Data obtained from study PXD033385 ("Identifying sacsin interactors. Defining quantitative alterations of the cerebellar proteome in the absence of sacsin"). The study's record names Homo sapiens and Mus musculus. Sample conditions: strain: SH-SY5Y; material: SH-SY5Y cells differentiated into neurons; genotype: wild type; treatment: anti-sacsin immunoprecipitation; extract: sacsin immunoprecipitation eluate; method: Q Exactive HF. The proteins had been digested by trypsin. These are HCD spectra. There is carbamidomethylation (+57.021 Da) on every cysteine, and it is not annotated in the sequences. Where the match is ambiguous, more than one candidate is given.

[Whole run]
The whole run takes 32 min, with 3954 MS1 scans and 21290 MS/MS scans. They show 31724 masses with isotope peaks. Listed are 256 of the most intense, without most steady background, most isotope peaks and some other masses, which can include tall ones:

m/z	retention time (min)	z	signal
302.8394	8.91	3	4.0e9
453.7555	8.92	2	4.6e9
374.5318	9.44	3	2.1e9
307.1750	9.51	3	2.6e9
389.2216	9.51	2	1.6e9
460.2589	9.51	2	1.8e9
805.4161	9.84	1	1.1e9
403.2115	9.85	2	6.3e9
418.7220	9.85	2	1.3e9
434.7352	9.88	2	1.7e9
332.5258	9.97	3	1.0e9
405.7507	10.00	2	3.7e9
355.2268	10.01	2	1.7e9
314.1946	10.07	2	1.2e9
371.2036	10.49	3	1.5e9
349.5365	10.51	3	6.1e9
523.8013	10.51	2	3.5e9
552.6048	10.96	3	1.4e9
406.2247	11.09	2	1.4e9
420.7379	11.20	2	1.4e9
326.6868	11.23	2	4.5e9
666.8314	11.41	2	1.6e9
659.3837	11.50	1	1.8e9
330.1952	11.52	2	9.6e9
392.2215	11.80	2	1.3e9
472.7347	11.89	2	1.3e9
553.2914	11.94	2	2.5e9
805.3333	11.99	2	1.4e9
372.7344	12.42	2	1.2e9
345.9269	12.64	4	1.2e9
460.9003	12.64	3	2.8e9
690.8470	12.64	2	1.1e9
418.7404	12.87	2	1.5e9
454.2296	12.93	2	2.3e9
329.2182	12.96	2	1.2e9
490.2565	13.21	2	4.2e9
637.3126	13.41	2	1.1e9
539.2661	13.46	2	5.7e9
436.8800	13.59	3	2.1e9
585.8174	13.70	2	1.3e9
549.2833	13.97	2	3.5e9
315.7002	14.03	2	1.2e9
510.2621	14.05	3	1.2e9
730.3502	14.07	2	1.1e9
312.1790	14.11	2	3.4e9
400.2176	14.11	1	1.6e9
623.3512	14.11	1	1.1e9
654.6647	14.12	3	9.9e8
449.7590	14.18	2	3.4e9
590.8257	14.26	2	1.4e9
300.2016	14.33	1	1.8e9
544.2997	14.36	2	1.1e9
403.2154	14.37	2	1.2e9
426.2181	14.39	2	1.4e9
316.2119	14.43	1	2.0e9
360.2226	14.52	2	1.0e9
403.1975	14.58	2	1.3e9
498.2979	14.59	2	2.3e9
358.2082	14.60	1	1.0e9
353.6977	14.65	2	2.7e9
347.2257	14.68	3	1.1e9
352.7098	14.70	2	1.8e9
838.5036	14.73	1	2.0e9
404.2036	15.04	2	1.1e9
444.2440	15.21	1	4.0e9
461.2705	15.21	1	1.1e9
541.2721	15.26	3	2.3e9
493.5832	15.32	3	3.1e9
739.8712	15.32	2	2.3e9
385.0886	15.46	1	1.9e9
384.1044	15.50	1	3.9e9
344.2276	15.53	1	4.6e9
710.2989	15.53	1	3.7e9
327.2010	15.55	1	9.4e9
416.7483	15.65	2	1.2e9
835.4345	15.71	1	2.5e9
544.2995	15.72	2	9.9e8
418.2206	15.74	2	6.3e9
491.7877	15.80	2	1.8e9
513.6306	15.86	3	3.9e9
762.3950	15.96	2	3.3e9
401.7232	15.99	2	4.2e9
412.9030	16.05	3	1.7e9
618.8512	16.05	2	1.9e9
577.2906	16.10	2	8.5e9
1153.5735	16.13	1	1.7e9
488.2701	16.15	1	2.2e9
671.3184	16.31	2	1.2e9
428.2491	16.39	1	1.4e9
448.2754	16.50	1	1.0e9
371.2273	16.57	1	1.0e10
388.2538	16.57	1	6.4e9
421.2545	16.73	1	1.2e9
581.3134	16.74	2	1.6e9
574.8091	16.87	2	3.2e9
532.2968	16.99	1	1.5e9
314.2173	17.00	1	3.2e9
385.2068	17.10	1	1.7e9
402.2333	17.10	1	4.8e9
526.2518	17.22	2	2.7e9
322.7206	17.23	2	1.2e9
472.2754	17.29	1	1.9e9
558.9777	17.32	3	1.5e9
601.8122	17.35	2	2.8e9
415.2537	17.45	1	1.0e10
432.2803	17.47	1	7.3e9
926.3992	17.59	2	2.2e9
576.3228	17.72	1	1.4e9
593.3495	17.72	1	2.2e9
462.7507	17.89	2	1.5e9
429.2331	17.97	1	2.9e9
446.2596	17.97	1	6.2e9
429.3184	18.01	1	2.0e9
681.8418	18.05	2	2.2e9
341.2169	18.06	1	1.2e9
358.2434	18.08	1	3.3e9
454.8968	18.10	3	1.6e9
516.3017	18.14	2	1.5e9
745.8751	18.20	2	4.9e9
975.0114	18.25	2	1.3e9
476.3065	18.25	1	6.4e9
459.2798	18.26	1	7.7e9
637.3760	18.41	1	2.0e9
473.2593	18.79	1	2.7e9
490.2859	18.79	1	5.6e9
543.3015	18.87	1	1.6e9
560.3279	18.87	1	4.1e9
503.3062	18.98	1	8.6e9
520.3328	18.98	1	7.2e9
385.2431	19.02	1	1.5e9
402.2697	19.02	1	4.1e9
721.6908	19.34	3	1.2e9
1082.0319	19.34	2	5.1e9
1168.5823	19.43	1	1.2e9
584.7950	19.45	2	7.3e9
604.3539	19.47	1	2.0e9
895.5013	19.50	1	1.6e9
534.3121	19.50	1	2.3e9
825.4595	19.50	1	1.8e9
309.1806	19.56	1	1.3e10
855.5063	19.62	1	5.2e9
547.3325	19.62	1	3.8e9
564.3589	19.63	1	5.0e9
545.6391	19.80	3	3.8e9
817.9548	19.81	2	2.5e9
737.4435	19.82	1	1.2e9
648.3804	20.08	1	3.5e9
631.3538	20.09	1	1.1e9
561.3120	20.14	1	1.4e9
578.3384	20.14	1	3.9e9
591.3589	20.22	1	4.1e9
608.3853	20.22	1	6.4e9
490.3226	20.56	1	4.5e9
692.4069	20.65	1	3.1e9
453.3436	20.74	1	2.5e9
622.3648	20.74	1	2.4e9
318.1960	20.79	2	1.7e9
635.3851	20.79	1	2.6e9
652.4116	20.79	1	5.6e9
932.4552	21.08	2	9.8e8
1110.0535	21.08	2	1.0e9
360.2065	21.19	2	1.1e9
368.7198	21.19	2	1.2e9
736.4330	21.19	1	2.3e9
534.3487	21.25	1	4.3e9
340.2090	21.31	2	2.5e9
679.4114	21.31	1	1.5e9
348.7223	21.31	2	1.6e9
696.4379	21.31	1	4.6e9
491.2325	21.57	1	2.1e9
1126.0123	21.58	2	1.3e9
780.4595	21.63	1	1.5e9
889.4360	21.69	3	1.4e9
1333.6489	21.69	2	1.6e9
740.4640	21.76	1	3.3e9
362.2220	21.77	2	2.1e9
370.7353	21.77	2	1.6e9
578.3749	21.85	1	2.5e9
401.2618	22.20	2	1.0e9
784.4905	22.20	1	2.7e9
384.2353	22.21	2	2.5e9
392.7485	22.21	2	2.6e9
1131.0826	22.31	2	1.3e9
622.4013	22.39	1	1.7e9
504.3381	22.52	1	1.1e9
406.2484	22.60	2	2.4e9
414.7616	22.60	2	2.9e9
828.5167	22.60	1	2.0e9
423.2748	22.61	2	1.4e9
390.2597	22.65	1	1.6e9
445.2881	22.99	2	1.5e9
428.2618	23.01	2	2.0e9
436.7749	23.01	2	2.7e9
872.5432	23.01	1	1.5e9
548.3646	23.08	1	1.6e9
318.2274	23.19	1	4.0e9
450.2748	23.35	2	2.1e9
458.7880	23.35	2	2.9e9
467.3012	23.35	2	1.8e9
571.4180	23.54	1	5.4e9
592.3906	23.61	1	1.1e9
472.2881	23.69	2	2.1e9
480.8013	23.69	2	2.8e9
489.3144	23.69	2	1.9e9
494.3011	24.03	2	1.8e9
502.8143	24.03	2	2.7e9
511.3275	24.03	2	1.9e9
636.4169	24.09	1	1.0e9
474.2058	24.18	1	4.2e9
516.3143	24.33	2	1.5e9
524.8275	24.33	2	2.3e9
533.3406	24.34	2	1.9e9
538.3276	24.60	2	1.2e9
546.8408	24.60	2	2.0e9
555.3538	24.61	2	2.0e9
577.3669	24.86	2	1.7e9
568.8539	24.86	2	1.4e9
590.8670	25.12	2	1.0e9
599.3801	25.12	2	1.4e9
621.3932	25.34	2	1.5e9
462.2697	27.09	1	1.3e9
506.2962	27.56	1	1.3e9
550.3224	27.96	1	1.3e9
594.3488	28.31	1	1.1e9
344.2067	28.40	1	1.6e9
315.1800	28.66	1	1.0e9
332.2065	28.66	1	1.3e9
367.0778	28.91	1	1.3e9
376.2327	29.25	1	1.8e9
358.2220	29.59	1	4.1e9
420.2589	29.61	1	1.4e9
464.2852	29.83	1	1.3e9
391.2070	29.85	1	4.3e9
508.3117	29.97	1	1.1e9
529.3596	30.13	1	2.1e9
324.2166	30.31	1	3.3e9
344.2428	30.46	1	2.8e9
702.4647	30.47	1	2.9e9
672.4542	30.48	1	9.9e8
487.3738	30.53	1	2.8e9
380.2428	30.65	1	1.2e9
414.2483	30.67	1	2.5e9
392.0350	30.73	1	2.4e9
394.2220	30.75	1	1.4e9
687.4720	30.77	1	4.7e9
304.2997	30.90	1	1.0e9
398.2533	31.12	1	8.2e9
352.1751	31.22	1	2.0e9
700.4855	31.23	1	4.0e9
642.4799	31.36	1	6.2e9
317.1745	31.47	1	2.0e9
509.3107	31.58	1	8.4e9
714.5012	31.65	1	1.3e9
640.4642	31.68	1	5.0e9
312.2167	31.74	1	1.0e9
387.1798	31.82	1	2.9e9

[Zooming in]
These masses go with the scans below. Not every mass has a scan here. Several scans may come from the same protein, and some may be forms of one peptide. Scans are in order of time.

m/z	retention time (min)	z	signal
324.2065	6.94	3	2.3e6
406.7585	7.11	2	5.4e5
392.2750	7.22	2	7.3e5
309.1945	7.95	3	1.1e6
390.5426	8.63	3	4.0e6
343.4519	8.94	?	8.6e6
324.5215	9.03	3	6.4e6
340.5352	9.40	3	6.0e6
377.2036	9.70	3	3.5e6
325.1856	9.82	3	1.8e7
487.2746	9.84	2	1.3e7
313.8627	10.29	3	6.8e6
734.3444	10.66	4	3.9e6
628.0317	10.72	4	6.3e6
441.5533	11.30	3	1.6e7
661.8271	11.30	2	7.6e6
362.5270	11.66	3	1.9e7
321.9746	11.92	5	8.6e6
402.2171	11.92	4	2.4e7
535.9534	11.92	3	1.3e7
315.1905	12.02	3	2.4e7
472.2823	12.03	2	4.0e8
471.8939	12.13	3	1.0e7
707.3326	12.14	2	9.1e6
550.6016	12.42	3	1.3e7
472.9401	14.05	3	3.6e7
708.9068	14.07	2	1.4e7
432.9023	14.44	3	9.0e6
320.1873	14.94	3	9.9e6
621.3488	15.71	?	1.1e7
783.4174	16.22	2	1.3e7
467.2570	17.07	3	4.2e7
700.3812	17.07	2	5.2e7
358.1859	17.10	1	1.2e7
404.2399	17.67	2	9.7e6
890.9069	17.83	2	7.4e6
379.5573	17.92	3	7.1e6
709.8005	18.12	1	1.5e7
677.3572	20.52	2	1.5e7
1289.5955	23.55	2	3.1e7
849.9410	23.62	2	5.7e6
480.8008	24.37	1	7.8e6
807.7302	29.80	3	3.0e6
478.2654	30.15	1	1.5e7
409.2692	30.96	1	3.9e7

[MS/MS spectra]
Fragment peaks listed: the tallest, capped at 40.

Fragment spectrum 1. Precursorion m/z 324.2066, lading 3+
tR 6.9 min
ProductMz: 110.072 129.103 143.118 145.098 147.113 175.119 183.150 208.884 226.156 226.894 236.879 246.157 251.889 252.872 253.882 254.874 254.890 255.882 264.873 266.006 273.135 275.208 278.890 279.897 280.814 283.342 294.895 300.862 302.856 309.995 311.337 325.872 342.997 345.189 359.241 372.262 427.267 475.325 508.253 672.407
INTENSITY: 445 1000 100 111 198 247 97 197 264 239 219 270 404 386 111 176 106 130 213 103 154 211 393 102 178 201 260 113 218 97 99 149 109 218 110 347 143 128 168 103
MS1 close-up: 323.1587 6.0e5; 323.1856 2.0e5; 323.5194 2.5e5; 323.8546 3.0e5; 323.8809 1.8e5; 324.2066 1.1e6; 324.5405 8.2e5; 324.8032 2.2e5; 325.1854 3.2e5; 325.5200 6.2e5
Interpretation: KVAGAATPKK
How sure: strong, 90%
From: Histone H1.3 (H1-3, P16402)
Explained peaks: y1+ at 147.113 | y2+ at 275.208 | y3+ at 372.262 | y7+ at 672.407 | b5+ at 427.267 | y1-H2O+ at 129.103

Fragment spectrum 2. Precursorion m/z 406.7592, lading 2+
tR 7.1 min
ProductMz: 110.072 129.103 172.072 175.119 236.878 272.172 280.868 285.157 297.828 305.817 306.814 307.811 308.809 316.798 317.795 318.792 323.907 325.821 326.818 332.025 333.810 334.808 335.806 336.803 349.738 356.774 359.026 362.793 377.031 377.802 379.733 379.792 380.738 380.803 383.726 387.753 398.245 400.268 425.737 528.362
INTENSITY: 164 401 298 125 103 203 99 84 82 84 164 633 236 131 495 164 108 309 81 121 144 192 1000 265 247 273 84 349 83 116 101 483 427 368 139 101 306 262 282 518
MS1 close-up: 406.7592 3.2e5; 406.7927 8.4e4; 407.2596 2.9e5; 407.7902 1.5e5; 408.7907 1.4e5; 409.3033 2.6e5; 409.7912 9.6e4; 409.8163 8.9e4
Interpretation: NGIKKPR
How sure: very strong, 99%
From: Large ribosomal subunit protein eL29 (RPL29, P47914)
Explained peaks: y1+ at 175.119 | y2+ at 272.172 | y3+ at 400.268 | y4+ at 528.362 | y6++ at 349.738 | b2+ at 172.072 | b3+ at 285.157 | precursor-NH3++ at 398.245

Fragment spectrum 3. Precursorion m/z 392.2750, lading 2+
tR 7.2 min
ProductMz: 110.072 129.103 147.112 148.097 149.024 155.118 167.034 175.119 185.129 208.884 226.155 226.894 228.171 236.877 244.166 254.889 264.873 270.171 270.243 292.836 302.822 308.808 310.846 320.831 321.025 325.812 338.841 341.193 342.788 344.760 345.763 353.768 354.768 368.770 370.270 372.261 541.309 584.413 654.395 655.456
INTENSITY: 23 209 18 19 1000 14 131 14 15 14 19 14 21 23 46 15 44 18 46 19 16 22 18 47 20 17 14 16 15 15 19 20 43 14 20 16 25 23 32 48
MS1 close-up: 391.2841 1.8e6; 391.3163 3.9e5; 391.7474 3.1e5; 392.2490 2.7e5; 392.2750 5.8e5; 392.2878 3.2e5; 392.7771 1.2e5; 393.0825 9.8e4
Interpretation: KALVKPK
How sure: strong, 90%
From: Large ribosomal subunit protein eL29 (RPL29, P47914)
Explained peaks: y1+ at 147.112 | y2+ at 244.166 | y3+ at 372.261 | y5+ at 584.413 | y6+ at 655.456 | y1-H2O+ at 129.103 | y2-H2O+ at 226.155

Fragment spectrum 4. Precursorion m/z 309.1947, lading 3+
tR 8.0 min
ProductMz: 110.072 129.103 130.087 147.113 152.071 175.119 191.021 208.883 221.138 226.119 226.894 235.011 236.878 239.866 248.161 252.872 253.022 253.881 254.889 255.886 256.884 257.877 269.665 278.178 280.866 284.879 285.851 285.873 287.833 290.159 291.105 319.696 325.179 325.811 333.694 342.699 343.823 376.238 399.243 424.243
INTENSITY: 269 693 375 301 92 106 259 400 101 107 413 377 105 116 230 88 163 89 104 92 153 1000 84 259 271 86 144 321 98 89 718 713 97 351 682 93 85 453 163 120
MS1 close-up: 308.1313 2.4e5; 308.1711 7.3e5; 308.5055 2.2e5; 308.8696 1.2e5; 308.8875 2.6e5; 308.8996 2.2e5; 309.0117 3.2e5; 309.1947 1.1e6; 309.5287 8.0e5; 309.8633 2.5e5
Interpretation: RRQPQIK
How sure: strong, 95%
From: RNA-binding protein 25 (RBM25, P49756)
Explained peaks: y1+ at 147.113 | b3++ at 221.138 | b4++ at 269.665 | b5++ at 333.694 | y1-H2O+ at 129.103 | y1-NH3+ at 130.087 | b3-NH3+ at 424.243 | b5-NH3++ at 325.179

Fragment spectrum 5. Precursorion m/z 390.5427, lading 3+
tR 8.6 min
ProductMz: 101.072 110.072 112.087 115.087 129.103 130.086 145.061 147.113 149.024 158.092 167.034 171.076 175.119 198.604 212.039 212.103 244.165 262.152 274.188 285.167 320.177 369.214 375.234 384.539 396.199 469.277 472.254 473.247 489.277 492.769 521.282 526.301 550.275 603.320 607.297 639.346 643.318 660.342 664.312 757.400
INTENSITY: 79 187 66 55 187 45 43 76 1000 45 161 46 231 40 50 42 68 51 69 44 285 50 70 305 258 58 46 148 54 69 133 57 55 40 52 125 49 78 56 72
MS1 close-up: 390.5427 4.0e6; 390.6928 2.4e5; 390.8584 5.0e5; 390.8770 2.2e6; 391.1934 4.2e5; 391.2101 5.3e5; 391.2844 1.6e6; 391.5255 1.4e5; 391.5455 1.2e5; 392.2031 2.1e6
Interpretation: QGARPGGGNTVR
How sure: very strong, 99%
From: Growth/differentiation factor 10 (GDF10, P55107)
Explained peaks: y1+ at 175.119 | y2+ at 274.188 | y3+ at 375.234 | y4+ at 489.277 | y6+ at 603.320 | y7+ at 660.342 | y8+ at 757.400 | y10++ at 492.769 | y11++ at 521.282 | y4-NH3+ at 472.254 | y7-NH3+ at 643.318 | b4-NH3+ at 396.199 | b4-NH3++ at 198.604 | b6-NH3+ at 550.275 | b7-NH3+ at 607.297 | b8-NH3+ at 664.312 | a1+ at 101.072 | a2+ at 158.092 | precursor-H2O+++ at 384.539 | PGG internal at 212.103 | GAR internal at 285.167 | imm. R-NH3 at 112.087

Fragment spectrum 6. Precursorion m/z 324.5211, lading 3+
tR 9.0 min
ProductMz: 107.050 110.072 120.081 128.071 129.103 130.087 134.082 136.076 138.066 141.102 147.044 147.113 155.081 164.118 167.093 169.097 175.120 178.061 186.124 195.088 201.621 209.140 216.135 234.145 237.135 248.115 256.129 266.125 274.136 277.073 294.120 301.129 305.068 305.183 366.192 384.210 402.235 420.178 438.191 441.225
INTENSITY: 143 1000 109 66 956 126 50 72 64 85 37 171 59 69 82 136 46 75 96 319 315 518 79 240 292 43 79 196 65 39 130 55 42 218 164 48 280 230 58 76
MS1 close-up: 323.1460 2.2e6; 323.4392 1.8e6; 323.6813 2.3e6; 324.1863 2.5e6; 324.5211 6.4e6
Interpretation: HVFGKPASK via the M+1 peak
How sure: very strong, 99%
From: Coronin-2A (CORO2A, Q92828)
Explained peaks: y1+ at 147.113 | y2+ at 234.145 | y3+ at 305.183 | y4+ at 402.235 | y4++ at 201.621 | b2+ at 237.135 | b4+ at 441.225 | y1-H2O+ at 129.103 | y1-NH3+ at 130.087 | y2-H2O+ at 216.135 | b3-H2O+ at 366.192 | a2+ at 209.140 | PA-CO internal at 141.102 | PA internal at 169.097 | GK internal at 186.124 | PAS internal at 256.129 | imm. H at 110.072 | imm. F at 120.081

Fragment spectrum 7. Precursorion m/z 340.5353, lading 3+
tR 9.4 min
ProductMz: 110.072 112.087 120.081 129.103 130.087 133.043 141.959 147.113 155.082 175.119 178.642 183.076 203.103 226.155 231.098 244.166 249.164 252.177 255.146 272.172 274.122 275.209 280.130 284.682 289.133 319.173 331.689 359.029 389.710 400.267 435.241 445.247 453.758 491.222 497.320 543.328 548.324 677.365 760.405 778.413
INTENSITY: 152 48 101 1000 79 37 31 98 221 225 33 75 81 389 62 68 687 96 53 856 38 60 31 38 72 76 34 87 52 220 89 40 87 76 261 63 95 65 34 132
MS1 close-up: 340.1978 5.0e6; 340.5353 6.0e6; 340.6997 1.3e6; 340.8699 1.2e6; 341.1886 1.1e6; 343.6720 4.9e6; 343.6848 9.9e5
Interpretation: IKTELCKK
How sure: strong, 90%
From: Golgi apparatus protein 1 (GLG1, Q92896)
Explained peaks: y1+ at 147.113 | y2+ at 275.209 | y3+ at 435.241 | y4+ at 548.324 | y5+ at 677.365 | y6+ at 778.413 | y6++ at 389.710 | y7++ at 453.758 | y1-H2O+ at 129.103 | y1-NH3+ at 130.087 | y6-H2O+ at 760.405 | y7-NH3++ at 445.247 | imm. C(cam) at 133.043

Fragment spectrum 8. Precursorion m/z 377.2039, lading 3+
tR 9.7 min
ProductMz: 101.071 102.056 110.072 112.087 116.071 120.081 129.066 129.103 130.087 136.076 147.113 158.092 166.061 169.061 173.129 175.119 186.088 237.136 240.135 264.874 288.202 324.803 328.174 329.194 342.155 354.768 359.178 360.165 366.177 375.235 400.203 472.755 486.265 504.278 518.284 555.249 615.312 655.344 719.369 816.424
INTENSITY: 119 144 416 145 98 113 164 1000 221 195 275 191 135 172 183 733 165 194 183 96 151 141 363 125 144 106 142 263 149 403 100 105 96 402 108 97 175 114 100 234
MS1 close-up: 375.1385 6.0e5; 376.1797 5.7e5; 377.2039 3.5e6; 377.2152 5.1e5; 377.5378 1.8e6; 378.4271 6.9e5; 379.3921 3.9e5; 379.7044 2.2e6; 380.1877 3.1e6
Interpretation: GQKPSQESLR
How sure: very strong, 99%
From: Synaptopodin (SYNPO, Q8N3V7)
Explained peaks: y1+ at 175.119 | y2+ at 288.202 | y3+ at 375.235 | y4+ at 504.278 | y6+ at 719.369 | y7+ at 816.424 | b2+ at 186.088 | y4-H2O+ at 486.265 | y5-NH3+ at 615.312 | y7-NH3++ at 400.203 | b2-NH3+ at 169.061 | a2+ at 158.092 | imm. Q at 101.071 | imm. E at 102.056 | imm. R-NH3 at 112.087

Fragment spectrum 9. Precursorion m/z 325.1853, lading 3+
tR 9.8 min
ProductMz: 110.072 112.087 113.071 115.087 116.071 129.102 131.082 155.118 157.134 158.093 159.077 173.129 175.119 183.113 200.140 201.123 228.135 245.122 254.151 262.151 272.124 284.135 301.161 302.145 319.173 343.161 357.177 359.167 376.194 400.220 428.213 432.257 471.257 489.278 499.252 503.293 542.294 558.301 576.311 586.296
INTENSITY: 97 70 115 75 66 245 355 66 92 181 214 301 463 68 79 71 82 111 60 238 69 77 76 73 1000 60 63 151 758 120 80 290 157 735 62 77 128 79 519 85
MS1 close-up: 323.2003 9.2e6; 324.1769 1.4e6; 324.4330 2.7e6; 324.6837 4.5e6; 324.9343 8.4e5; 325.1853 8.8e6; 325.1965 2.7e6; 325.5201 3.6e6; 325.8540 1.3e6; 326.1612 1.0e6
Interpretation: AKEAAALGSR
How sure: very strong, 99%
From: V-type proton ATPase subunit G 1 (ATP6V1G1, O75348)
Explained peaks: y1+ at 175.119 | y2+ at 262.151 | y3+ at 319.173 | y4+ at 432.257 | y5+ at 503.293 | b2+ at 200.140 | b4+ at 400.220 | b5+ at 471.257 | b6+ at 542.294 | y1-NH3+ at 158.093 | y2-NH3+ at 245.122 | y3-H2O+ at 301.161 | y3-NH3+ at 302.145 | b2-NH3+ at 183.113 | EAA internal at 272.124 | EAAA internal at 343.161 | imm. R-NH3 at 112.087

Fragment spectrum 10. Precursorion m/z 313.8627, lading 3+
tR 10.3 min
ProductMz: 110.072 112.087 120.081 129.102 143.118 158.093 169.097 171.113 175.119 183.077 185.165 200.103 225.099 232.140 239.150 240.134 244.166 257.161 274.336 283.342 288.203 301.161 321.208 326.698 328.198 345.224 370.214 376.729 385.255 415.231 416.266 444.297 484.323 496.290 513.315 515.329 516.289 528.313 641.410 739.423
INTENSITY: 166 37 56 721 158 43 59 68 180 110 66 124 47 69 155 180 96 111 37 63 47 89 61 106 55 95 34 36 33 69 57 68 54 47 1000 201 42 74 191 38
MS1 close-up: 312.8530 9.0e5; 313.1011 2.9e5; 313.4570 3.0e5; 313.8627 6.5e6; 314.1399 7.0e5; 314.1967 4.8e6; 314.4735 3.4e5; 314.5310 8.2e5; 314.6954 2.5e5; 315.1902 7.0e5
Interpretation: VAQKPALGR
How sure: very strong, 99%
From: Synaptopodin (SYNPO, Q8N3V7)
Explained peaks: y1+ at 175.119 | y2+ at 232.140 | y3+ at 345.224 | y4+ at 416.266 | y5+ at 513.315 | y5++ at 257.161 | y6+ at 641.410 | y6++ at 321.208 | b2+ at 171.113 | y1-NH3+ at 158.093 | y3-NH3+ at 328.198 | y5-NH3+ at 496.290 | y7-NH3++ at 376.729 | a2+ at 143.118 | PA internal at 169.097 | AQ internal at 200.103 | imm. R-NH3 at 112.087

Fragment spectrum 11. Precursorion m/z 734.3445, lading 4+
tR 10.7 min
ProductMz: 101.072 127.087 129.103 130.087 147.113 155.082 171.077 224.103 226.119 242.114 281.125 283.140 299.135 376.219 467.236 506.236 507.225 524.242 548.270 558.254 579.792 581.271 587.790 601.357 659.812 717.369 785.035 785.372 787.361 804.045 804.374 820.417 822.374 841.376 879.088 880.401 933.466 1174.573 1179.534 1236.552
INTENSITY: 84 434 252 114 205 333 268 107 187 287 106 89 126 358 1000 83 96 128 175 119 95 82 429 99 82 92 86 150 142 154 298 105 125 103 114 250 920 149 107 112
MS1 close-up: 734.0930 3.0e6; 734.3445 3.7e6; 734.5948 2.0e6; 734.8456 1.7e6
Interpretation: GPSGPQGP[Oxidation]GGP[Oxidation]P[Oxidation]GPKGNSGEP[Oxidation]GAP[Oxidation]GSKGDTGAK
How sure: very weak, 15%
Alternative assignments: GPSGPQGP[Oxidation]GGPP[Oxidation]GP[Oxidation]KGNSGEP[Oxidation]GAP[Oxidation]GSKGDTGAK - very weak, 15%
Too few site-determining ions to place the modification firmly.
From: Collagen alpha-1(I) chain (COL1A1, P02452), if the peptide is right
Explained peaks for the leading candidate: y1+ at 147.113 | y4+ at 376.219 | y6+ at 548.270 | y9+ at 820.417 | y10+ at 933.466 | y10++ at 467.236 | y13+ at 1174.573 | y13++ at 587.790 | y26+++ at 785.372 | y27+++ at 804.374 | b2+ at 155.082 | b3+ at 242.114 | b4+ at 299.135 | b6+ at 524.242 | b7+ at 581.271 | y1-H2O+ at 129.103 | y1-NH3+ at 130.087 | b3-H2O+ at 224.103 | b4-H2O+ at 281.125 | b6-H2O+ at 506.236 | b6-NH3+ at 507.225 | a2+ at 127.087 | GP[Oxidation] internal at 171.077 | PQ internal at 226.119 | GPQ internal at 283.140 | P[Oxidation]GSKGD internal at 558.254 | imm. Q at 101.072

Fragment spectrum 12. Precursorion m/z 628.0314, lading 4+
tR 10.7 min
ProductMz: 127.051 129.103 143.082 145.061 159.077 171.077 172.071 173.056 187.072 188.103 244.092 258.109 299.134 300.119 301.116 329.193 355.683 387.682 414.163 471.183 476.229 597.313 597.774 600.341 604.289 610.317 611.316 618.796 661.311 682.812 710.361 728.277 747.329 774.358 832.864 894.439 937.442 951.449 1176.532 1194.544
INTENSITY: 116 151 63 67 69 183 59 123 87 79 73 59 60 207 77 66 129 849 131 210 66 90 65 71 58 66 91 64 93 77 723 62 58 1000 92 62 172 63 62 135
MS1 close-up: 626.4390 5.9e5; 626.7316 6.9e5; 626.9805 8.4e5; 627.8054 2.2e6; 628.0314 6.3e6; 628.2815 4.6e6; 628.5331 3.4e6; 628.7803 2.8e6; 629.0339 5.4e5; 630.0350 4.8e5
Interpretation: GDAGPAGPKGEP[Oxidation]GSP[Oxidation]GENGAP[Oxidation]GQM[Oxidation]GPR
How sure: moderate, 65%
From: Collagen alpha-1(I) chain (COL1A1, P02452), if the peptide is right
Explained peaks: y3+ at 329.193 | y4+ at 476.229 | y5+ at 604.289 | y6+ at 661.311 | y7+ at 774.358 | y7++ at 387.682 | b2+ at 173.056 | b3+ at 244.092 | b4+ at 301.116 | b11+ at 937.442 | b14+ at 1194.544 | b14++ at 597.774 | b16++ at 682.812 | b17++ at 747.329 | b19++ at 832.864 | y6-CH4SO+ at 597.313 | y7-CH4SO+ at 710.361 | y7-CH4SO++ at 355.683 | b14-H2O+ at 1176.532 | a2+ at 145.061 | P[Oxidation]G-CO internal at 143.082 | DA-CO internal at 159.077 | P[Oxidation]G internal at 171.077 | NG internal at 172.071 | DA internal at 187.072 | P[Oxidation]GS internal at 258.109 | P[Oxidation]GQ internal at 299.134 | GEP[Oxidation] internal at 300.119 | P[Oxidation]GEN internal at 414.163 | P[Oxidation]GENG internal at 471.183

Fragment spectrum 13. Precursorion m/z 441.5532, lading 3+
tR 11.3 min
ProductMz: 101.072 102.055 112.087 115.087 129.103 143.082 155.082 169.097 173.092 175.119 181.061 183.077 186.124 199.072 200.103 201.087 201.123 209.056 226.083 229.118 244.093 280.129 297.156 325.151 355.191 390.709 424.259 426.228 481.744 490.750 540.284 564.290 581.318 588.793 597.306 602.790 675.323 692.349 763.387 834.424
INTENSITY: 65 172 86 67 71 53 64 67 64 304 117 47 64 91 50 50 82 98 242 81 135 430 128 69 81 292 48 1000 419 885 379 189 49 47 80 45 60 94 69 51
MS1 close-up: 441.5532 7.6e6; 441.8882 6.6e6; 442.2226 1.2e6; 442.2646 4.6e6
Interpretation: ENVEAAQSYRR
How sure: very strong, 99%
From: Cytokine receptor-like factor 3 (CRLF3, Q8IUI8)
Explained peaks: y1+ at 175.119 | y4+ at 581.318 | y5++ at 355.191 | y6++ at 390.709 | y7++ at 426.228 | y8++ at 490.750 | y9++ at 540.284 | y10++ at 597.306 | b2+ at 244.093 | y4-NH3+ at 564.290 | y5-NH3+ at 692.349 | y6-NH3+ at 763.387 | y7-NH3+ at 834.424 | y8-H2O++ at 481.744 | y10-NH3++ at 588.793 | b2-H2O+ at 226.083 | b3-H2O+ at 325.151 | a1+ at 102.055 | AA-CO internal at 115.087 | AA internal at 143.082 | EA-CO internal at 173.092 | EA-H2O internal at 183.077 | AQ internal at 200.103 | EA internal at 201.087 | VE-CO internal at 201.123 | VE internal at 229.118 | imm. Q at 101.072 | imm. R-NH3 at 112.087

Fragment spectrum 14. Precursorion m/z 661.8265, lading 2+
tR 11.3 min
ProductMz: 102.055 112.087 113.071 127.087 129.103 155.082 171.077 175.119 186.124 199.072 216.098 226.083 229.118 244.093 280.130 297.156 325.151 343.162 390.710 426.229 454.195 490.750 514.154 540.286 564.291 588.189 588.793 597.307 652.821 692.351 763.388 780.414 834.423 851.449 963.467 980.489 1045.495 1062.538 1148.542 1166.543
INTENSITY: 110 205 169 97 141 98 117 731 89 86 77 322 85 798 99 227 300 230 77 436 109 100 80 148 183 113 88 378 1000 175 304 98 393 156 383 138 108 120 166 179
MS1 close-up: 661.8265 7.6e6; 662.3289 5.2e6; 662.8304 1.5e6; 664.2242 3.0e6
The same neutral mass as scan 13, at another charge and at about the same time. Recurring here: scan 13's b2+, y1+, y6++, y7++, y8++, y9++ and y10++.
Interpretation: ENVEAAQSYRR
How sure: very strong, 99%
From: Cytokine receptor-like factor 3 (CRLF3, Q8IUI8)
Explained peaks: y1+ at 175.119 | y6+ at 780.414 | y6++ at 390.710 | y7+ at 851.449 | y7++ at 426.229 | y8+ at 980.489 | y8++ at 490.750 | y9++ at 540.286 | y10++ at 597.307 | b2+ at 244.093 | b3+ at 343.162 | b10+ at 1148.542 | y4-NH3+ at 564.291 | y5-NH3+ at 692.351 | y6-NH3+ at 763.388 | y7-NH3+ at 834.423 | y8-NH3+ at 963.467 | y9-NH3+ at 1062.538 | y10-NH3++ at 588.793 | b2-H2O+ at 226.083 | b3-H2O+ at 325.151 | b4-H2O+ at 454.195 | a1+ at 102.055 | a2+ at 216.098 | precursor-H2O++ at 652.821 | VE internal at 229.118 | imm. R-NH3 at 112.087

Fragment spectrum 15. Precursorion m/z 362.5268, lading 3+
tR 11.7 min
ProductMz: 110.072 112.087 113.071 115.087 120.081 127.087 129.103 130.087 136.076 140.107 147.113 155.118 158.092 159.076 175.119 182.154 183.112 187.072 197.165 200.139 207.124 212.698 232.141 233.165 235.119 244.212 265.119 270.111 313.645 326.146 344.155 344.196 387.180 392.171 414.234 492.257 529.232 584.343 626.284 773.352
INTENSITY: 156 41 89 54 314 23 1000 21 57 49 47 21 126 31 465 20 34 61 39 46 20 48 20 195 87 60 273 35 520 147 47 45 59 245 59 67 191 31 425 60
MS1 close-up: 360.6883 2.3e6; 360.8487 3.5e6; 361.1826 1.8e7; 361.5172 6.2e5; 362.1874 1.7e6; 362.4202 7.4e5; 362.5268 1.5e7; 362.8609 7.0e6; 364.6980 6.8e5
Interpretation: AKLFPHCGR
How sure: very strong, 98%
From: V-type proton ATPase subunit d 1 (ATP6V0D1, P61421)
Explained peaks: y1+ at 175.119 | y2+ at 232.141 | y3+ at 392.171 | y4+ at 529.232 | y4++ at 265.119 | y5+ at 626.284 | y5++ at 313.645 | y6+ at 773.352 | y6++ at 387.180 | b2+ at 200.139 | y1-NH3+ at 158.092 | b2-NH3+ at 183.112 | PH-CO internal at 207.124 | PH internal at 235.119 | imm. H at 110.072 | imm. R-NH3 at 112.087 | imm. F at 120.081

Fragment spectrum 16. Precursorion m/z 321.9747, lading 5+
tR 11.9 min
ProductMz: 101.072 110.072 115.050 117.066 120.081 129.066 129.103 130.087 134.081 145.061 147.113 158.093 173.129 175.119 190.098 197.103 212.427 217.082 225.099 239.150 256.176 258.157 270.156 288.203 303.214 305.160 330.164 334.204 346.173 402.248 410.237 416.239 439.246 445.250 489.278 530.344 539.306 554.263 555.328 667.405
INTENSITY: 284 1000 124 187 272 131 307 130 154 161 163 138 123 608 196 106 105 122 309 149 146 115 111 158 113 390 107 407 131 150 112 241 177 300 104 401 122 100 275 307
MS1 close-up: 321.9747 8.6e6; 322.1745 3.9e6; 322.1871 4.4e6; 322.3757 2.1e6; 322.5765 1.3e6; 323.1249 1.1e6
Interpretation: SGGASHSELIHNLRK
How sure: very strong, 99%
From: Protein-L-isoaspartate(D-aspartate) O-methyltransferase (PCMT1, P22061)
Explained peaks: y1+ at 147.113 | y2+ at 303.214 | y4+ at 530.344 | y5+ at 667.405 | y5++ at 334.204 | y9++ at 555.328 | y10+++ at 416.239 | y11+++ at 445.250 | b2+ at 145.061 | y1-H2O+ at 129.103 | y1-NH3+ at 130.087 | a2+ at 117.066 | GA-CO internal at 101.072 | GG internal at 115.050 | GA internal at 129.066 | SH-CO internal at 197.103 | SE internal at 217.082 | SH internal at 225.099 | SEL internal at 330.164 | imm. H at 110.072

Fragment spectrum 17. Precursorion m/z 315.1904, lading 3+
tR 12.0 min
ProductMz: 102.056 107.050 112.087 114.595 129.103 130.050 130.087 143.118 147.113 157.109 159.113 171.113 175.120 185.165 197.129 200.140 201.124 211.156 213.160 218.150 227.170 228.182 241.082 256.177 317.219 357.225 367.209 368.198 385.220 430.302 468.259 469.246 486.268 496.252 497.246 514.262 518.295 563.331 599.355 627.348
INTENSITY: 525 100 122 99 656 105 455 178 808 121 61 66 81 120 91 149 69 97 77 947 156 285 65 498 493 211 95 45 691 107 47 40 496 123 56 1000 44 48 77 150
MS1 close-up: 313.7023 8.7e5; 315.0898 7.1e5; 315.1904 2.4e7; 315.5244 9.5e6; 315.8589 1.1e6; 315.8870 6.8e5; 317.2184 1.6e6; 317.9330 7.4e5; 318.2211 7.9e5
Interpretation: RVEELVAK
How sure: very strong, 99%
From: Arginine and glutamate-rich protein 1 (ARGLU1, Q9NWB6)
Explained peaks: y1+ at 147.113 | y2+ at 218.150 | y3+ at 317.219 | y3++ at 159.113 | y4+ at 430.302 | b2+ at 256.177 | b3+ at 385.220 | b4+ at 514.262 | b5+ at 627.348 | y1-H2O+ at 129.103 | y1-NH3+ at 130.087 | y2-H2O+ at 200.140 | y2-NH3+ at 201.124 | b3-H2O+ at 367.209 | b4-H2O+ at 496.252 | a2+ at 228.182 | a3+ at 357.225 | a4+ at 486.268 | a5+ at 599.355 | VA-CO internal at 143.118 | VA internal at 171.113 | LV-CO internal at 185.165 | LV internal at 213.160 | imm. E at 102.056 | imm. R-NH3 at 112.087

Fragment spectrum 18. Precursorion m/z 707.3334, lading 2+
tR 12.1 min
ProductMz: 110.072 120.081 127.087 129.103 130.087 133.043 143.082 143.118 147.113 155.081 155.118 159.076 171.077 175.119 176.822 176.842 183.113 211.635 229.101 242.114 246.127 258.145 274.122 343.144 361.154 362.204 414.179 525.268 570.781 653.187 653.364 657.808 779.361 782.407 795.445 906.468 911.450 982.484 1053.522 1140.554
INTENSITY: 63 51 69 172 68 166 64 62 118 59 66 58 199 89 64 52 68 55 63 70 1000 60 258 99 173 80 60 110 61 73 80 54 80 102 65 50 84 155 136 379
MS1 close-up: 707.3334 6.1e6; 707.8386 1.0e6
Interpretation: CLSAAEEKYSQK
How sure: strong, 90%
From: Isoform 2 of Tropomyosin alpha-3 chain (TPM3, P06753-2) (or a close relative)
Explained peaks: y1+ at 147.113 | y3+ at 362.204 | y4+ at 525.268 | y5+ at 653.364 | y6+ at 782.407 | y7+ at 911.450 | y8+ at 982.484 | y9+ at 1053.522 | y10+ at 1140.554 | y10++ at 570.781 | b2+ at 274.122 | b3+ at 361.154 | y1-H2O+ at 129.103 | y1-NH3+ at 130.087 | y2-NH3+ at 258.145 | b3-H2O+ at 343.144 | b4-H2O+ at 414.179 | a1+ at 133.043 | a2+ at 246.127 | AA internal at 143.082 | SA internal at 159.076

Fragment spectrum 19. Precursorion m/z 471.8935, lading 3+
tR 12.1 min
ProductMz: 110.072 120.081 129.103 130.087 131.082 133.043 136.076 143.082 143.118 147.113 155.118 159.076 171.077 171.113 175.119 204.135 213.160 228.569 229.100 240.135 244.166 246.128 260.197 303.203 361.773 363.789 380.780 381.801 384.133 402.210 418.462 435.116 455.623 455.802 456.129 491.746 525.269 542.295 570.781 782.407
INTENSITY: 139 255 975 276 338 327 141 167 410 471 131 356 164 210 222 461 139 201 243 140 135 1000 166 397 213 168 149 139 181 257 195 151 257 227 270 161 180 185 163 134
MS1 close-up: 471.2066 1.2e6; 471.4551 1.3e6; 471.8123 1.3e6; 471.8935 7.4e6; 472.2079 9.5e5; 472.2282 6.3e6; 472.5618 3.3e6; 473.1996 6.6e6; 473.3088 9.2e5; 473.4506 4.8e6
Same neutral mass as scan 18, at another charge and at about the same time. Recurring here: scan 18's y1+, y4+, y6+ and y10++.
Interpretation: CLSAAEEKYSQK
How sure: strong, 90%
From: Isoform 2 of Tropomyosin alpha-3 chain (TPM3, P06753-2) (or a close relative)
Explained peaks: y1+ at 147.113 | y4+ at 525.269 | y6+ at 782.407 | y8++ at 491.746 | y10++ at 570.781 | y1-H2O+ at 129.103 | y1-NH3+ at 130.087 | a1+ at 133.043 | a2+ at 246.128 | imm. Y at 136.076

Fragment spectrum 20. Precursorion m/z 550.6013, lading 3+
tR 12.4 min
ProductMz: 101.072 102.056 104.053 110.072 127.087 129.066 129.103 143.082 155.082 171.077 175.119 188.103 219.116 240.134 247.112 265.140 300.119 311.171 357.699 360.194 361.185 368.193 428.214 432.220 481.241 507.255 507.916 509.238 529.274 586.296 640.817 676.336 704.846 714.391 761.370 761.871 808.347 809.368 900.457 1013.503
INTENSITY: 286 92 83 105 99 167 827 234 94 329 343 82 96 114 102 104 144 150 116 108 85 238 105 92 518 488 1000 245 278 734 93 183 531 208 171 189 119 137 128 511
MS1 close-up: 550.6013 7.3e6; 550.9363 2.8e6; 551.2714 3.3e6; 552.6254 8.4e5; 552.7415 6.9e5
Interpretation: GSIGENQVEVMVEEK via the M+2 peak
How sure: very weak, 35%
Alternative assignments: KRPEEEKDENYGR - very weak, 20%; GSIGEN[Deamidated]QVEVMVEEK via the M+1 peak - very weak, 5%
From: Caldesmon (CALD1, Q05682), if the peptide is right
Explained peaks for the leading candidate: y7++ at 432.220 | b10+ at 1013.503 | y1-H2O+ at 129.103 | b3-H2O+ at 240.134 | imm. Q at 101.072 | imm. E at 102.056 | imm. M at 104.053

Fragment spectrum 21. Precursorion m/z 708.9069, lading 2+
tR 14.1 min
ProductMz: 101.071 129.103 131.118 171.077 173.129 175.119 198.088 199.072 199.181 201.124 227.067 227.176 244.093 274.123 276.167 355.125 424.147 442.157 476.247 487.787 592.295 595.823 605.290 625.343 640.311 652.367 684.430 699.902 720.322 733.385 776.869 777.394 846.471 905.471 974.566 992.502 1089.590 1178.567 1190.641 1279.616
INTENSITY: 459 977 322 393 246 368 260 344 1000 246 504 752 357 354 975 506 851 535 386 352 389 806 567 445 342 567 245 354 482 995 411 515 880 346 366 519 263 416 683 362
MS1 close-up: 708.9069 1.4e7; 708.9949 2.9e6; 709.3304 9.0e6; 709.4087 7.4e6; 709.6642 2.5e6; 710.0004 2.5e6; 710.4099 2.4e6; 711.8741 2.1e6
Interpretation: ILTDKLKEAETR
How sure: very strong, 99%
From: Isoform 2 of Tropomyosin alpha-3 chain (TPM3, P06753-2) (or a close relative)
Explained peaks: y1+ at 175.119 | y2+ at 276.167 | y4+ at 476.247 | y5+ at 605.290 | y6+ at 733.385 | y7+ at 846.471 | y8+ at 974.566 | y8++ at 487.787 | y9+ at 1089.590 | y10+ at 1190.641 | y10++ at 595.823 | y11++ at 652.367 | b2+ at 227.176 | b6+ at 684.430 | a2+ at 199.181 | precursor-H2O++ at 699.902

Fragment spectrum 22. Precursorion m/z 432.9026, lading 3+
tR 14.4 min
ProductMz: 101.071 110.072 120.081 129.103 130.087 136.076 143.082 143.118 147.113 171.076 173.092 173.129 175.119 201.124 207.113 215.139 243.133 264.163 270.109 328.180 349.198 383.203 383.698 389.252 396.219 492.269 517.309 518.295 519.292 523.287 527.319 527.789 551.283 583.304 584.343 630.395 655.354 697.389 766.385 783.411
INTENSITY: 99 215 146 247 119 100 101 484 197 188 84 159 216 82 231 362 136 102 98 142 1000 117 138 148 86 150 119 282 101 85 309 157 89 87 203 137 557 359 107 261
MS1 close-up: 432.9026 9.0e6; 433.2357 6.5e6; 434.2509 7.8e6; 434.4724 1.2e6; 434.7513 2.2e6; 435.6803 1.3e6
Interpretation: IEASLQHEITR
How sure: very strong, 99%
From: Unconventional myosin-Va (MYO5A, Q9Y4I1)
Explained peaks: y1+ at 175.119 | y3+ at 389.252 | y4+ at 518.295 | y5+ at 655.354 | y5++ at 328.180 | y6+ at 783.411 | y8++ at 492.269 | y9++ at 527.789 | b2+ at 243.133 | y6-NH3+ at 766.385 | y6-H2O++ at 383.203 | y6-NH3++ at 383.698 | y10-H2O++ at 583.304 | a2+ at 215.139 | imm. Q at 101.071 | imm. H at 110.072

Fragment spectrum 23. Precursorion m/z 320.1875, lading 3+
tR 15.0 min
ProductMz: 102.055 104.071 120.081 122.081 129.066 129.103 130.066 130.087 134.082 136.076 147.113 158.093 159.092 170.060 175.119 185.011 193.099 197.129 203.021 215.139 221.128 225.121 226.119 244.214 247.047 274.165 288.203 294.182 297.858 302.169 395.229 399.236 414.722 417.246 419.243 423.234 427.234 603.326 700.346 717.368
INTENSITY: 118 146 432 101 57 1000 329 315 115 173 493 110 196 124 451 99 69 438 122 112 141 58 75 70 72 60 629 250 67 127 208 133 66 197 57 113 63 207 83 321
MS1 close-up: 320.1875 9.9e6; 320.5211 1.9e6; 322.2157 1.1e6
Interpretation: LKNWEIR
How sure: very strong, 99%
From: RNA-binding protein 25 (RBM25, P49756)
Explained peaks: y1+ at 175.119 | y2+ at 288.203 | y3+ at 417.246 | y4+ at 603.326 | y4++ at 302.169 | y5+ at 717.368 | y6++ at 423.234 | y1-NH3+ at 158.093 | y3-H2O+ at 399.236 | y5-NH3+ at 700.346 | y6-NH3++ at 414.722 | imm. E at 102.055 | imm. W at 159.092

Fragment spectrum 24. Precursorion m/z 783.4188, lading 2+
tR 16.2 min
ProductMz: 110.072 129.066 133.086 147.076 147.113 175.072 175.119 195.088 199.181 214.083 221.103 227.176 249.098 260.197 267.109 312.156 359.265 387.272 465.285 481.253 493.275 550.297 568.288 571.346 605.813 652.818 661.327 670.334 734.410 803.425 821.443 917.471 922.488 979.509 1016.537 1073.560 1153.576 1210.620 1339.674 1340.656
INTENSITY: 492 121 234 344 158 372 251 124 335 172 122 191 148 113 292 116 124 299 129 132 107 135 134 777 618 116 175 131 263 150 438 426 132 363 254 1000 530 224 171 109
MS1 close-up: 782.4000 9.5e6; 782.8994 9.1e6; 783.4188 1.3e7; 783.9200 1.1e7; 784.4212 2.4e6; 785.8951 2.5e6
Interpretation: LIEHGVNTAEDLVR
How sure: very strong, 99%
From: Cytokine receptor-like factor 3 (CRLF3, Q8IUI8)
Explained peaks: y1+ at 175.119 | y3+ at 387.272 | y7+ at 803.425 | y8+ at 917.471 | y9+ at 1016.537 | y10+ at 1073.560 | y11+ at 1210.620 | y11++ at 605.813 | y12++ at 670.334 | b2+ at 227.176 | b4+ at 493.275 | b5+ at 550.297 | y12-H2O++ at 661.327 | a2+ at 199.181 | a4+ at 465.285 | HG internal at 195.088 | EH-H2O internal at 249.098 | EH internal at 267.109 | imm. H at 110.072

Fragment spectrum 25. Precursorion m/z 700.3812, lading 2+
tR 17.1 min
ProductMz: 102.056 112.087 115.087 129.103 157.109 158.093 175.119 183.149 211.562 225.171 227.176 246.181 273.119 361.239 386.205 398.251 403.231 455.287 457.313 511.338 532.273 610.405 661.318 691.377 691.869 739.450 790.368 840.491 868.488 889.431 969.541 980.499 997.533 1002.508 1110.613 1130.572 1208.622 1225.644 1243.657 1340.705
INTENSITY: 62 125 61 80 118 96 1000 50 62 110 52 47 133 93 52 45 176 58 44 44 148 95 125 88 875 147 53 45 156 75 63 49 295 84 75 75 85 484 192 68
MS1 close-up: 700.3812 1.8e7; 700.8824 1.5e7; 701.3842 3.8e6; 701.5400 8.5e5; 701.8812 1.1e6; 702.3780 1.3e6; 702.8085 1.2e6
Interpretation: RIQLVEEELDR
How sure: very strong, 99%
From: Tropomyosin alpha-4 chain (TPM4, P67936) (or a close relative)
Explained peaks: y1+ at 175.119 | y3+ at 403.231 | y4+ at 532.273 | y5+ at 661.318 | y6+ at 790.368 | y7+ at 889.431 | y8+ at 1002.508 | y9+ at 1130.572 | y10+ at 1243.657 | b3+ at 398.251 | b4+ at 511.338 | b5+ at 610.405 | b6+ at 739.450 | b7+ at 868.488 | b8+ at 997.533 | b9+ at 1110.613 | b10+ at 1225.644 | y1-H2O+ at 157.109 | y1-NH3+ at 158.093 | y2-NH3+ at 273.119 | y3-NH3+ at 386.205 | b8-NH3+ at 980.499 | b10-NH3+ at 1208.622 | a7+ at 840.491 | a8+ at 969.541 | precursor-H2O++ at 691.377 | precursor-NH3++ at 691.869 | imm. E at 102.056 | imm. R-NH3 at 112.087

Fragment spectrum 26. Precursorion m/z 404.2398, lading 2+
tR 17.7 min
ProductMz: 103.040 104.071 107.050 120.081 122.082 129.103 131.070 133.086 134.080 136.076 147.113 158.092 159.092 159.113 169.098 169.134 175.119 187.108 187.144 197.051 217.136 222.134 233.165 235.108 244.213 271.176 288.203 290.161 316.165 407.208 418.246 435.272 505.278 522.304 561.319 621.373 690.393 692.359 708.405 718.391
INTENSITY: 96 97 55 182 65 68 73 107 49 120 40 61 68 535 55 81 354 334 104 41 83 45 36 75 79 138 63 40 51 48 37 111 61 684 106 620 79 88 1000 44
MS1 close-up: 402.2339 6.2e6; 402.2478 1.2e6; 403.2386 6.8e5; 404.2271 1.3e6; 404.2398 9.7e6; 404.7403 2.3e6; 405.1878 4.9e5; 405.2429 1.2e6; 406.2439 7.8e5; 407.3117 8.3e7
Interpretation: VSVSFIR
How sure: very strong, 98%
From: Unconventional myosin-Va (MYO5A, Q9Y4I1)
Explained peaks: y1+ at 175.119 | y2+ at 288.203 | y3+ at 435.272 | y4+ at 522.304 | y5+ at 621.373 | y6+ at 708.405 | b2+ at 187.108 | y1-NH3+ at 158.092 | y2-NH3+ at 271.176 | y3-NH3+ at 418.246 | y4-NH3+ at 505.278 | y6-H2O+ at 690.393 | b2-H2O+ at 169.098 | a2+ at 159.113 | SF internal at 235.108 | imm. F at 120.081

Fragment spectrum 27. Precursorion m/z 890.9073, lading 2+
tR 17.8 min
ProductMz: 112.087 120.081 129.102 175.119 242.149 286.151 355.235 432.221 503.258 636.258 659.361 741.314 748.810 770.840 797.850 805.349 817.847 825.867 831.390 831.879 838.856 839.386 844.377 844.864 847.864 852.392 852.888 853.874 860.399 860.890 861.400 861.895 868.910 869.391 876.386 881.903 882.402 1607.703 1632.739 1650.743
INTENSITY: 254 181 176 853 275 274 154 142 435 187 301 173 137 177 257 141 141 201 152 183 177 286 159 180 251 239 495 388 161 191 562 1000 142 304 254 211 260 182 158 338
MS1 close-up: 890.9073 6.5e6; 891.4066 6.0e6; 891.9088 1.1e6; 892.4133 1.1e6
Interpretation: IQLVEEELDRAQER with an iron(III) ion in place of three protons (+52.911 Da) (unlocalised)
How sure: strong, 90%
From: Tropomyosin alpha-4 chain (TPM4, P67936) (or a close relative)
Explained peaks: y1+ at 175.119 | y3+ at 432.221 | y4+ at 503.258 | y5+ at 659.361 | b2+ at 242.149 | b3+ at 355.235 | b5+ at 636.258 | y2-H2O+ at 286.151 | precursor-H2O++ at 881.903 | precursor-NH3++ at 882.402 | imm. R-NH3 at 112.087

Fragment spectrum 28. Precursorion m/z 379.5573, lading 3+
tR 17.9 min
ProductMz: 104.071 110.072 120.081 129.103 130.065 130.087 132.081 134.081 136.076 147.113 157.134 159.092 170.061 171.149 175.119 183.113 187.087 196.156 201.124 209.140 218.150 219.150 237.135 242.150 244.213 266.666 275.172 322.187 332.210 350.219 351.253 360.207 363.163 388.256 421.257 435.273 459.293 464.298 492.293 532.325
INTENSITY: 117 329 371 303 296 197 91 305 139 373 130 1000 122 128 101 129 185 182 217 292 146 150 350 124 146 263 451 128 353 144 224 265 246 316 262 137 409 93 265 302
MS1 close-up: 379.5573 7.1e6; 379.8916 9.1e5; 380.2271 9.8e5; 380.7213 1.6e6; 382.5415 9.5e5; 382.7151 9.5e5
Interpretation: HVLAAWALGAK
How sure: very strong, 99%
From: Dopamine beta-hydroxylase (DBH, P09172)
Explained peaks: y1+ at 147.113 | y2+ at 218.150 | y3+ at 275.172 | y4+ at 388.256 | y5+ at 459.293 | b2+ at 237.135 | b3+ at 350.219 | b4+ at 421.257 | b5+ at 492.293 | y1-H2O+ at 129.103 | y1-NH3+ at 130.087 | y2-NH3+ at 201.124 | b3-H2O+ at 332.210 | a2+ at 209.140 | a5+ at 464.298 | ALG internal at 242.150 | imm. H at 110.072 | imm. W at 159.092

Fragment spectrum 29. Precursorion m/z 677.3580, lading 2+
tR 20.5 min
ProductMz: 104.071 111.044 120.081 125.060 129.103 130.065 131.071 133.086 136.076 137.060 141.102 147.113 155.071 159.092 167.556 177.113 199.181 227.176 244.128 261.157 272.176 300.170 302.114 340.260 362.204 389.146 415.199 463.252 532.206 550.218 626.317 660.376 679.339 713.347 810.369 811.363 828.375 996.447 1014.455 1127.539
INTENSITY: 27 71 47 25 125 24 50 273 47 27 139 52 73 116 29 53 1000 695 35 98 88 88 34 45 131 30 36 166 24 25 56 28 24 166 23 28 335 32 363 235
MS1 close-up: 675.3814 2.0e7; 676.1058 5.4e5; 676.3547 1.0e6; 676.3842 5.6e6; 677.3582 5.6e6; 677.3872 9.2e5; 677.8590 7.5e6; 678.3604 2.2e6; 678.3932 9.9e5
Interpretation: LIIWDSYTTNK
How sure: very strong, 99%
From: Guanine nucleotide-binding protein G(I)/G(S)/G(T) subunit beta-2 (GNB2, P62879) (or a close relative)
Explained peaks: y1+ at 147.113 | y2+ at 261.157 | y3+ at 362.204 | y4+ at 463.252 | y5+ at 626.317 | y6+ at 713.347 | y7+ at 828.375 | y8+ at 1014.455 | y9+ at 1127.539 | b2+ at 227.176 | b3+ at 340.260 | y1-H2O+ at 129.103 | y2-NH3+ at 244.128 | y7-H2O+ at 810.369 | y8-H2O+ at 996.447 | a2+ at 199.181 | IW-CO internal at 272.176 | IW internal at 300.170 | WD internal at 302.114 | WDS internal at 389.146 | IWD internal at 415.199 | imm. Y at 136.076 | imm. W at 159.092

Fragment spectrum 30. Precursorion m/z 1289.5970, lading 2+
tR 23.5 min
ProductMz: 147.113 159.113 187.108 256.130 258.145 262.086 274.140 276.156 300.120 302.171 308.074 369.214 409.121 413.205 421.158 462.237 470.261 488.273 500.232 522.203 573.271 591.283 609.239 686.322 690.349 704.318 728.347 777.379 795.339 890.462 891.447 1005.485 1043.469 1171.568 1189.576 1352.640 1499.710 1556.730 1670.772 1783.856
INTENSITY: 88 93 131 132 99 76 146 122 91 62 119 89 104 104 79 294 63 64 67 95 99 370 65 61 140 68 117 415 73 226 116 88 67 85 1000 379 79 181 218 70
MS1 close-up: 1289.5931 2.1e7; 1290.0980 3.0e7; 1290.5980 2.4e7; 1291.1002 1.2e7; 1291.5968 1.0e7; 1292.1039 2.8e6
Interpretation: SVSLTCM[Oxidation]INGFYPSDISVEWEK
How sure: very strong, 99%
Explained peaks: y1+ at 147.113 | y2+ at 276.156 | y3+ at 462.237 | y4+ at 591.283 | y5+ at 690.349 | y6+ at 777.379 | y7+ at 890.462 | y8+ at 1005.485 | y10+ at 1189.576 | y11+ at 1352.640 | y12+ at 1499.710 | y13+ at 1556.730 | y14+ at 1670.772 | y15+ at 1783.856 | b2+ at 187.108 | b3+ at 274.140 | b5+ at 488.273 | b7+ at 795.339 | y2-H2O+ at 258.145 | y4-H2O+ at 573.271 | y10-H2O+ at 1171.568 | b3-H2O+ at 256.130 | b4-H2O+ at 369.214 | b5-H2O+ at 470.261 | a2+ at 159.113 | TC internal at 262.086 | PSD internal at 300.120 | SLT internal at 302.171 | CM[Oxidation] internal at 308.074 | TCM[Oxidation] internal at 409.121 | PSDI internal at 413.205 | CM[Oxidation]I internal at 421.158 | LTCM[Oxidation] internal at 522.203

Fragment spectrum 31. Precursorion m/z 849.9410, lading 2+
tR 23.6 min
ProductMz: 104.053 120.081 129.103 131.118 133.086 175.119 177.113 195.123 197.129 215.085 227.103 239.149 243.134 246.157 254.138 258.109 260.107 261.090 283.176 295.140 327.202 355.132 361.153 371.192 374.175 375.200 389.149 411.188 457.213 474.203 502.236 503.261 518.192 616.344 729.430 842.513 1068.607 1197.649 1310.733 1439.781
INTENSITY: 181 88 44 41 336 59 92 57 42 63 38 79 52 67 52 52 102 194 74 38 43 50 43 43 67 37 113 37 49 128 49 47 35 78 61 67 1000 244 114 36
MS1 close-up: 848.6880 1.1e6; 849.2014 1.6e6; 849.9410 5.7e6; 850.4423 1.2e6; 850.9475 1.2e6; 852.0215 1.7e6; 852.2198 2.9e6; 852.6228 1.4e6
Interpretation: GAMELEPELLLQEAR
How sure: very strong, 99%
From: Cytokine receptor-like factor 3 (CRLF3, Q8IUI8)
Explained peaks: y1+ at 175.119 | y2+ at 246.157 | y3+ at 375.200 | y4+ at 503.261 | y5+ at 616.344 | y6+ at 729.430 | y7+ at 842.513 | y9+ at 1068.607 | y10+ at 1197.649 | y11+ at 1310.733 | y12+ at 1439.781 | b3+ at 260.107 | b4+ at 389.149 | b5+ at 502.236 | a4+ at 361.153 | EP internal at 227.103 | EL internal at 243.134 | QE internal at 258.109 | ME internal at 261.090 | LQE internal at 371.192 | MEL internal at 374.175 | imm. M at 104.053

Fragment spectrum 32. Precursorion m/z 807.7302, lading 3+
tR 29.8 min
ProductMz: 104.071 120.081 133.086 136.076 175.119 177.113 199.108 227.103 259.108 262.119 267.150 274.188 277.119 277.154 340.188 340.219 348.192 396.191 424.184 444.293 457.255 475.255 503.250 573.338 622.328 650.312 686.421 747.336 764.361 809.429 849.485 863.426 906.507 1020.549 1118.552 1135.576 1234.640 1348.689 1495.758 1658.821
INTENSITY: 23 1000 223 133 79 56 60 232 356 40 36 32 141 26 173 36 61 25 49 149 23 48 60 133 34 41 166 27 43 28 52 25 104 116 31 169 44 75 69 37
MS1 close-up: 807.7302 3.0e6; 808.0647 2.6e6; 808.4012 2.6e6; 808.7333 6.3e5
Interpretation: [Acetyl]-SFFPELYFNVDNGYLEGLVR
How sure: very strong, 99%
From: V-type proton ATPase subunit d 1 (ATP6V0D1, P61421)
Explained peaks: y1+ at 175.119 | y2+ at 274.188 | y4+ at 444.293 | y5+ at 573.338 | y6+ at 686.421 | y7+ at 849.485 | y8+ at 906.507 | y9+ at 1020.549 | y10+ at 1135.576 | y11+ at 1234.640 | y12+ at 1348.689 | y13+ at 1495.758 | y14+ at 1658.821 | b2+ at 277.119 | b3+ at 424.184 | y10-NH3+ at 1118.552 | b2-H2O+ at 259.108 | a3+ at 396.191 | PE-CO internal at 199.108 | PE internal at 227.103 | FN internal at 262.119 | LY internal at 277.154 | PEL internal at 340.188 | PELY internal at 503.250 | PELYFN internal at 764.361 | imm. F at 120.081 | imm. Y at 136.076

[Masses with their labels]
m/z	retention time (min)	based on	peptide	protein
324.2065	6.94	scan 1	KVAGAATPKK	H1-3
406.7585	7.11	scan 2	NGIKKPR	RPL29
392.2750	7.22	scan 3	KALVKPK	RPL29
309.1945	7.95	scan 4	RRQPQIK	RBM25
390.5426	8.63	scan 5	QGARPGGGNTVR	GDF10
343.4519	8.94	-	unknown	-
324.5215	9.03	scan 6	HVFGKPASK via the M+1 peak	CORO2A
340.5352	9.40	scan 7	IKTELCKK	GLG1
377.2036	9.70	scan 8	GQKPSQESLR	SYNPO
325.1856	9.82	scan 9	AKEAAALGSR	ATP6V1G1
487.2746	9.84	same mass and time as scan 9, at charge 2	AKEAAALGSR	ATP6V1G1
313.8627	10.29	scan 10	VAQKPALGR	SYNPO
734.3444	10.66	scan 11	GPSGPQGP[Oxidation]GGP[Oxidation]P[Oxidation]GPKGNSGEP[Oxidation]GAP[Oxidation]GSKGDTGAK (only a guess)	COL1A1, if the peptide is right
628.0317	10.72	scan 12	GDAGPAGPKGEP[Oxidation]GSP[Oxidation]GENGAP[Oxidation]GQM[Oxidation]GPR (uncertain)	COL1A1, if the peptide is right
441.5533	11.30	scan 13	ENVEAAQSYRR	CRLF3
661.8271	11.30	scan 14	ENVEAAQSYRR	CRLF3
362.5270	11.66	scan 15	AKLFPHCGR	ATP6V0D1
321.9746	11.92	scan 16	SGGASHSELIHNLRK	PCMT1
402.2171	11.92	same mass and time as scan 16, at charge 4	SGGASHSELIHNLRK	PCMT1
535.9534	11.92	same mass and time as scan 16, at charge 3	SGGASHSELIHNLRK	PCMT1
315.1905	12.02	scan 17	RVEELVAK	ARGLU1
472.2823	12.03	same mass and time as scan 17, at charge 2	RVEELVAK	ARGLU1
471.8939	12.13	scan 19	CLSAAEEKYSQK	TPM3 (or a close relative)
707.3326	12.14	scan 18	CLSAAEEKYSQK	TPM3 (or a close relative)
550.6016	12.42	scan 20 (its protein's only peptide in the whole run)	GSIGENQVEVMVEEK via the M+2 peak (only a guess)	CALD1, if the peptide is right (rests on one peptide)
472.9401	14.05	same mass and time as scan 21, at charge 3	ILTDKLKEAETR	TPM3 (or a close relative)
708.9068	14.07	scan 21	ILTDKLKEAETR	TPM3 (or a close relative)
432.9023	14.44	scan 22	IEASLQHEITR	MYO5A
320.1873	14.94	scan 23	LKNWEIR	RBM25
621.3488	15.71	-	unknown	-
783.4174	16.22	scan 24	LIEHGVNTAEDLVR	CRLF3
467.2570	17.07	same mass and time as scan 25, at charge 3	RIQLVEEELDR	TPM4 (or a close relative)
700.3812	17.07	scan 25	RIQLVEEELDR	TPM4 (or a close relative)
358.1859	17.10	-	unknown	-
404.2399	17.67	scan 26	VSVSFIR	MYO5A
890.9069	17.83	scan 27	IQLVEEELDRAQER, carrying an iron(III) ion in place of three protons (+52.911 Da) at an undetermined site	TPM4 (or a close relative)
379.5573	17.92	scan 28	HVLAAWALGAK	DBH
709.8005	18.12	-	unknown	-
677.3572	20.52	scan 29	LIIWDSYTTNK	GNB2 (or a close relative)
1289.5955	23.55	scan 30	SVSLTCM[Oxidation]INGFYPSDISVEWEK	-
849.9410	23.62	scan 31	GAMELEPELLLQEAR	CRLF3
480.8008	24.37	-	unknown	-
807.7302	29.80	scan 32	[Acetyl]-SFFPELYFNVDNGYLEGLVR	ATP6V0D1
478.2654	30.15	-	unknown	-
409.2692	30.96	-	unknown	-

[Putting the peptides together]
- Scans 2 and 3: 2 peptides of Large ribosomal subunit protein eL29 (RPL29, P47914). These scans cover residues 19-25 and 73-79 of its 159 residues.
- Scans 4 and 23: 2 peptides of RNA-binding protein 25 (RBM25, P49756). These scans cover residues 461-467 and 572-578 of its 843 residues.
- Scans 8 and 10: 2 peptides of Synaptopodin (SYNPO, Q8N3V7). These scans cover residues 129-137 and 193-202 of its 929 residues.
- Scans 13, 14, 24 and 31: 3 peptides of Cytokine receptor-like factor 3 (CRLF3, Q8IUI8). These scans cover residues 3-28 and 98-111 of its 442 residues.
- Scans 15 and 32: 2 peptides of V-type proton ATPase subunit d 1 (ATP6V0D1, P61421). These scans cover residues 2-21 and 238-246 of its 351 residues.
- Scans 18, 19 and 21: 2 peptides of Isoform 2 of Tropomyosin alpha-3 chain (TPM3, P06753-2). These scans cover residues 170-181 and 191-202 of its 248 residues. Each could also come from a close relative.
- Scans 22 and 26: 2 peptides of Unconventional myosin-Va (MYO5A, Q9Y4I1). These scans cover residues 1397-1407 and 1796-1802 of its 1855 residues.
- Scans 25 and 27: 2 peptides of Tropomyosin alpha-4 chain (TPM4, P67936). These scans cover residues 55-69 of its 248 residues. Each could also come from a close relative.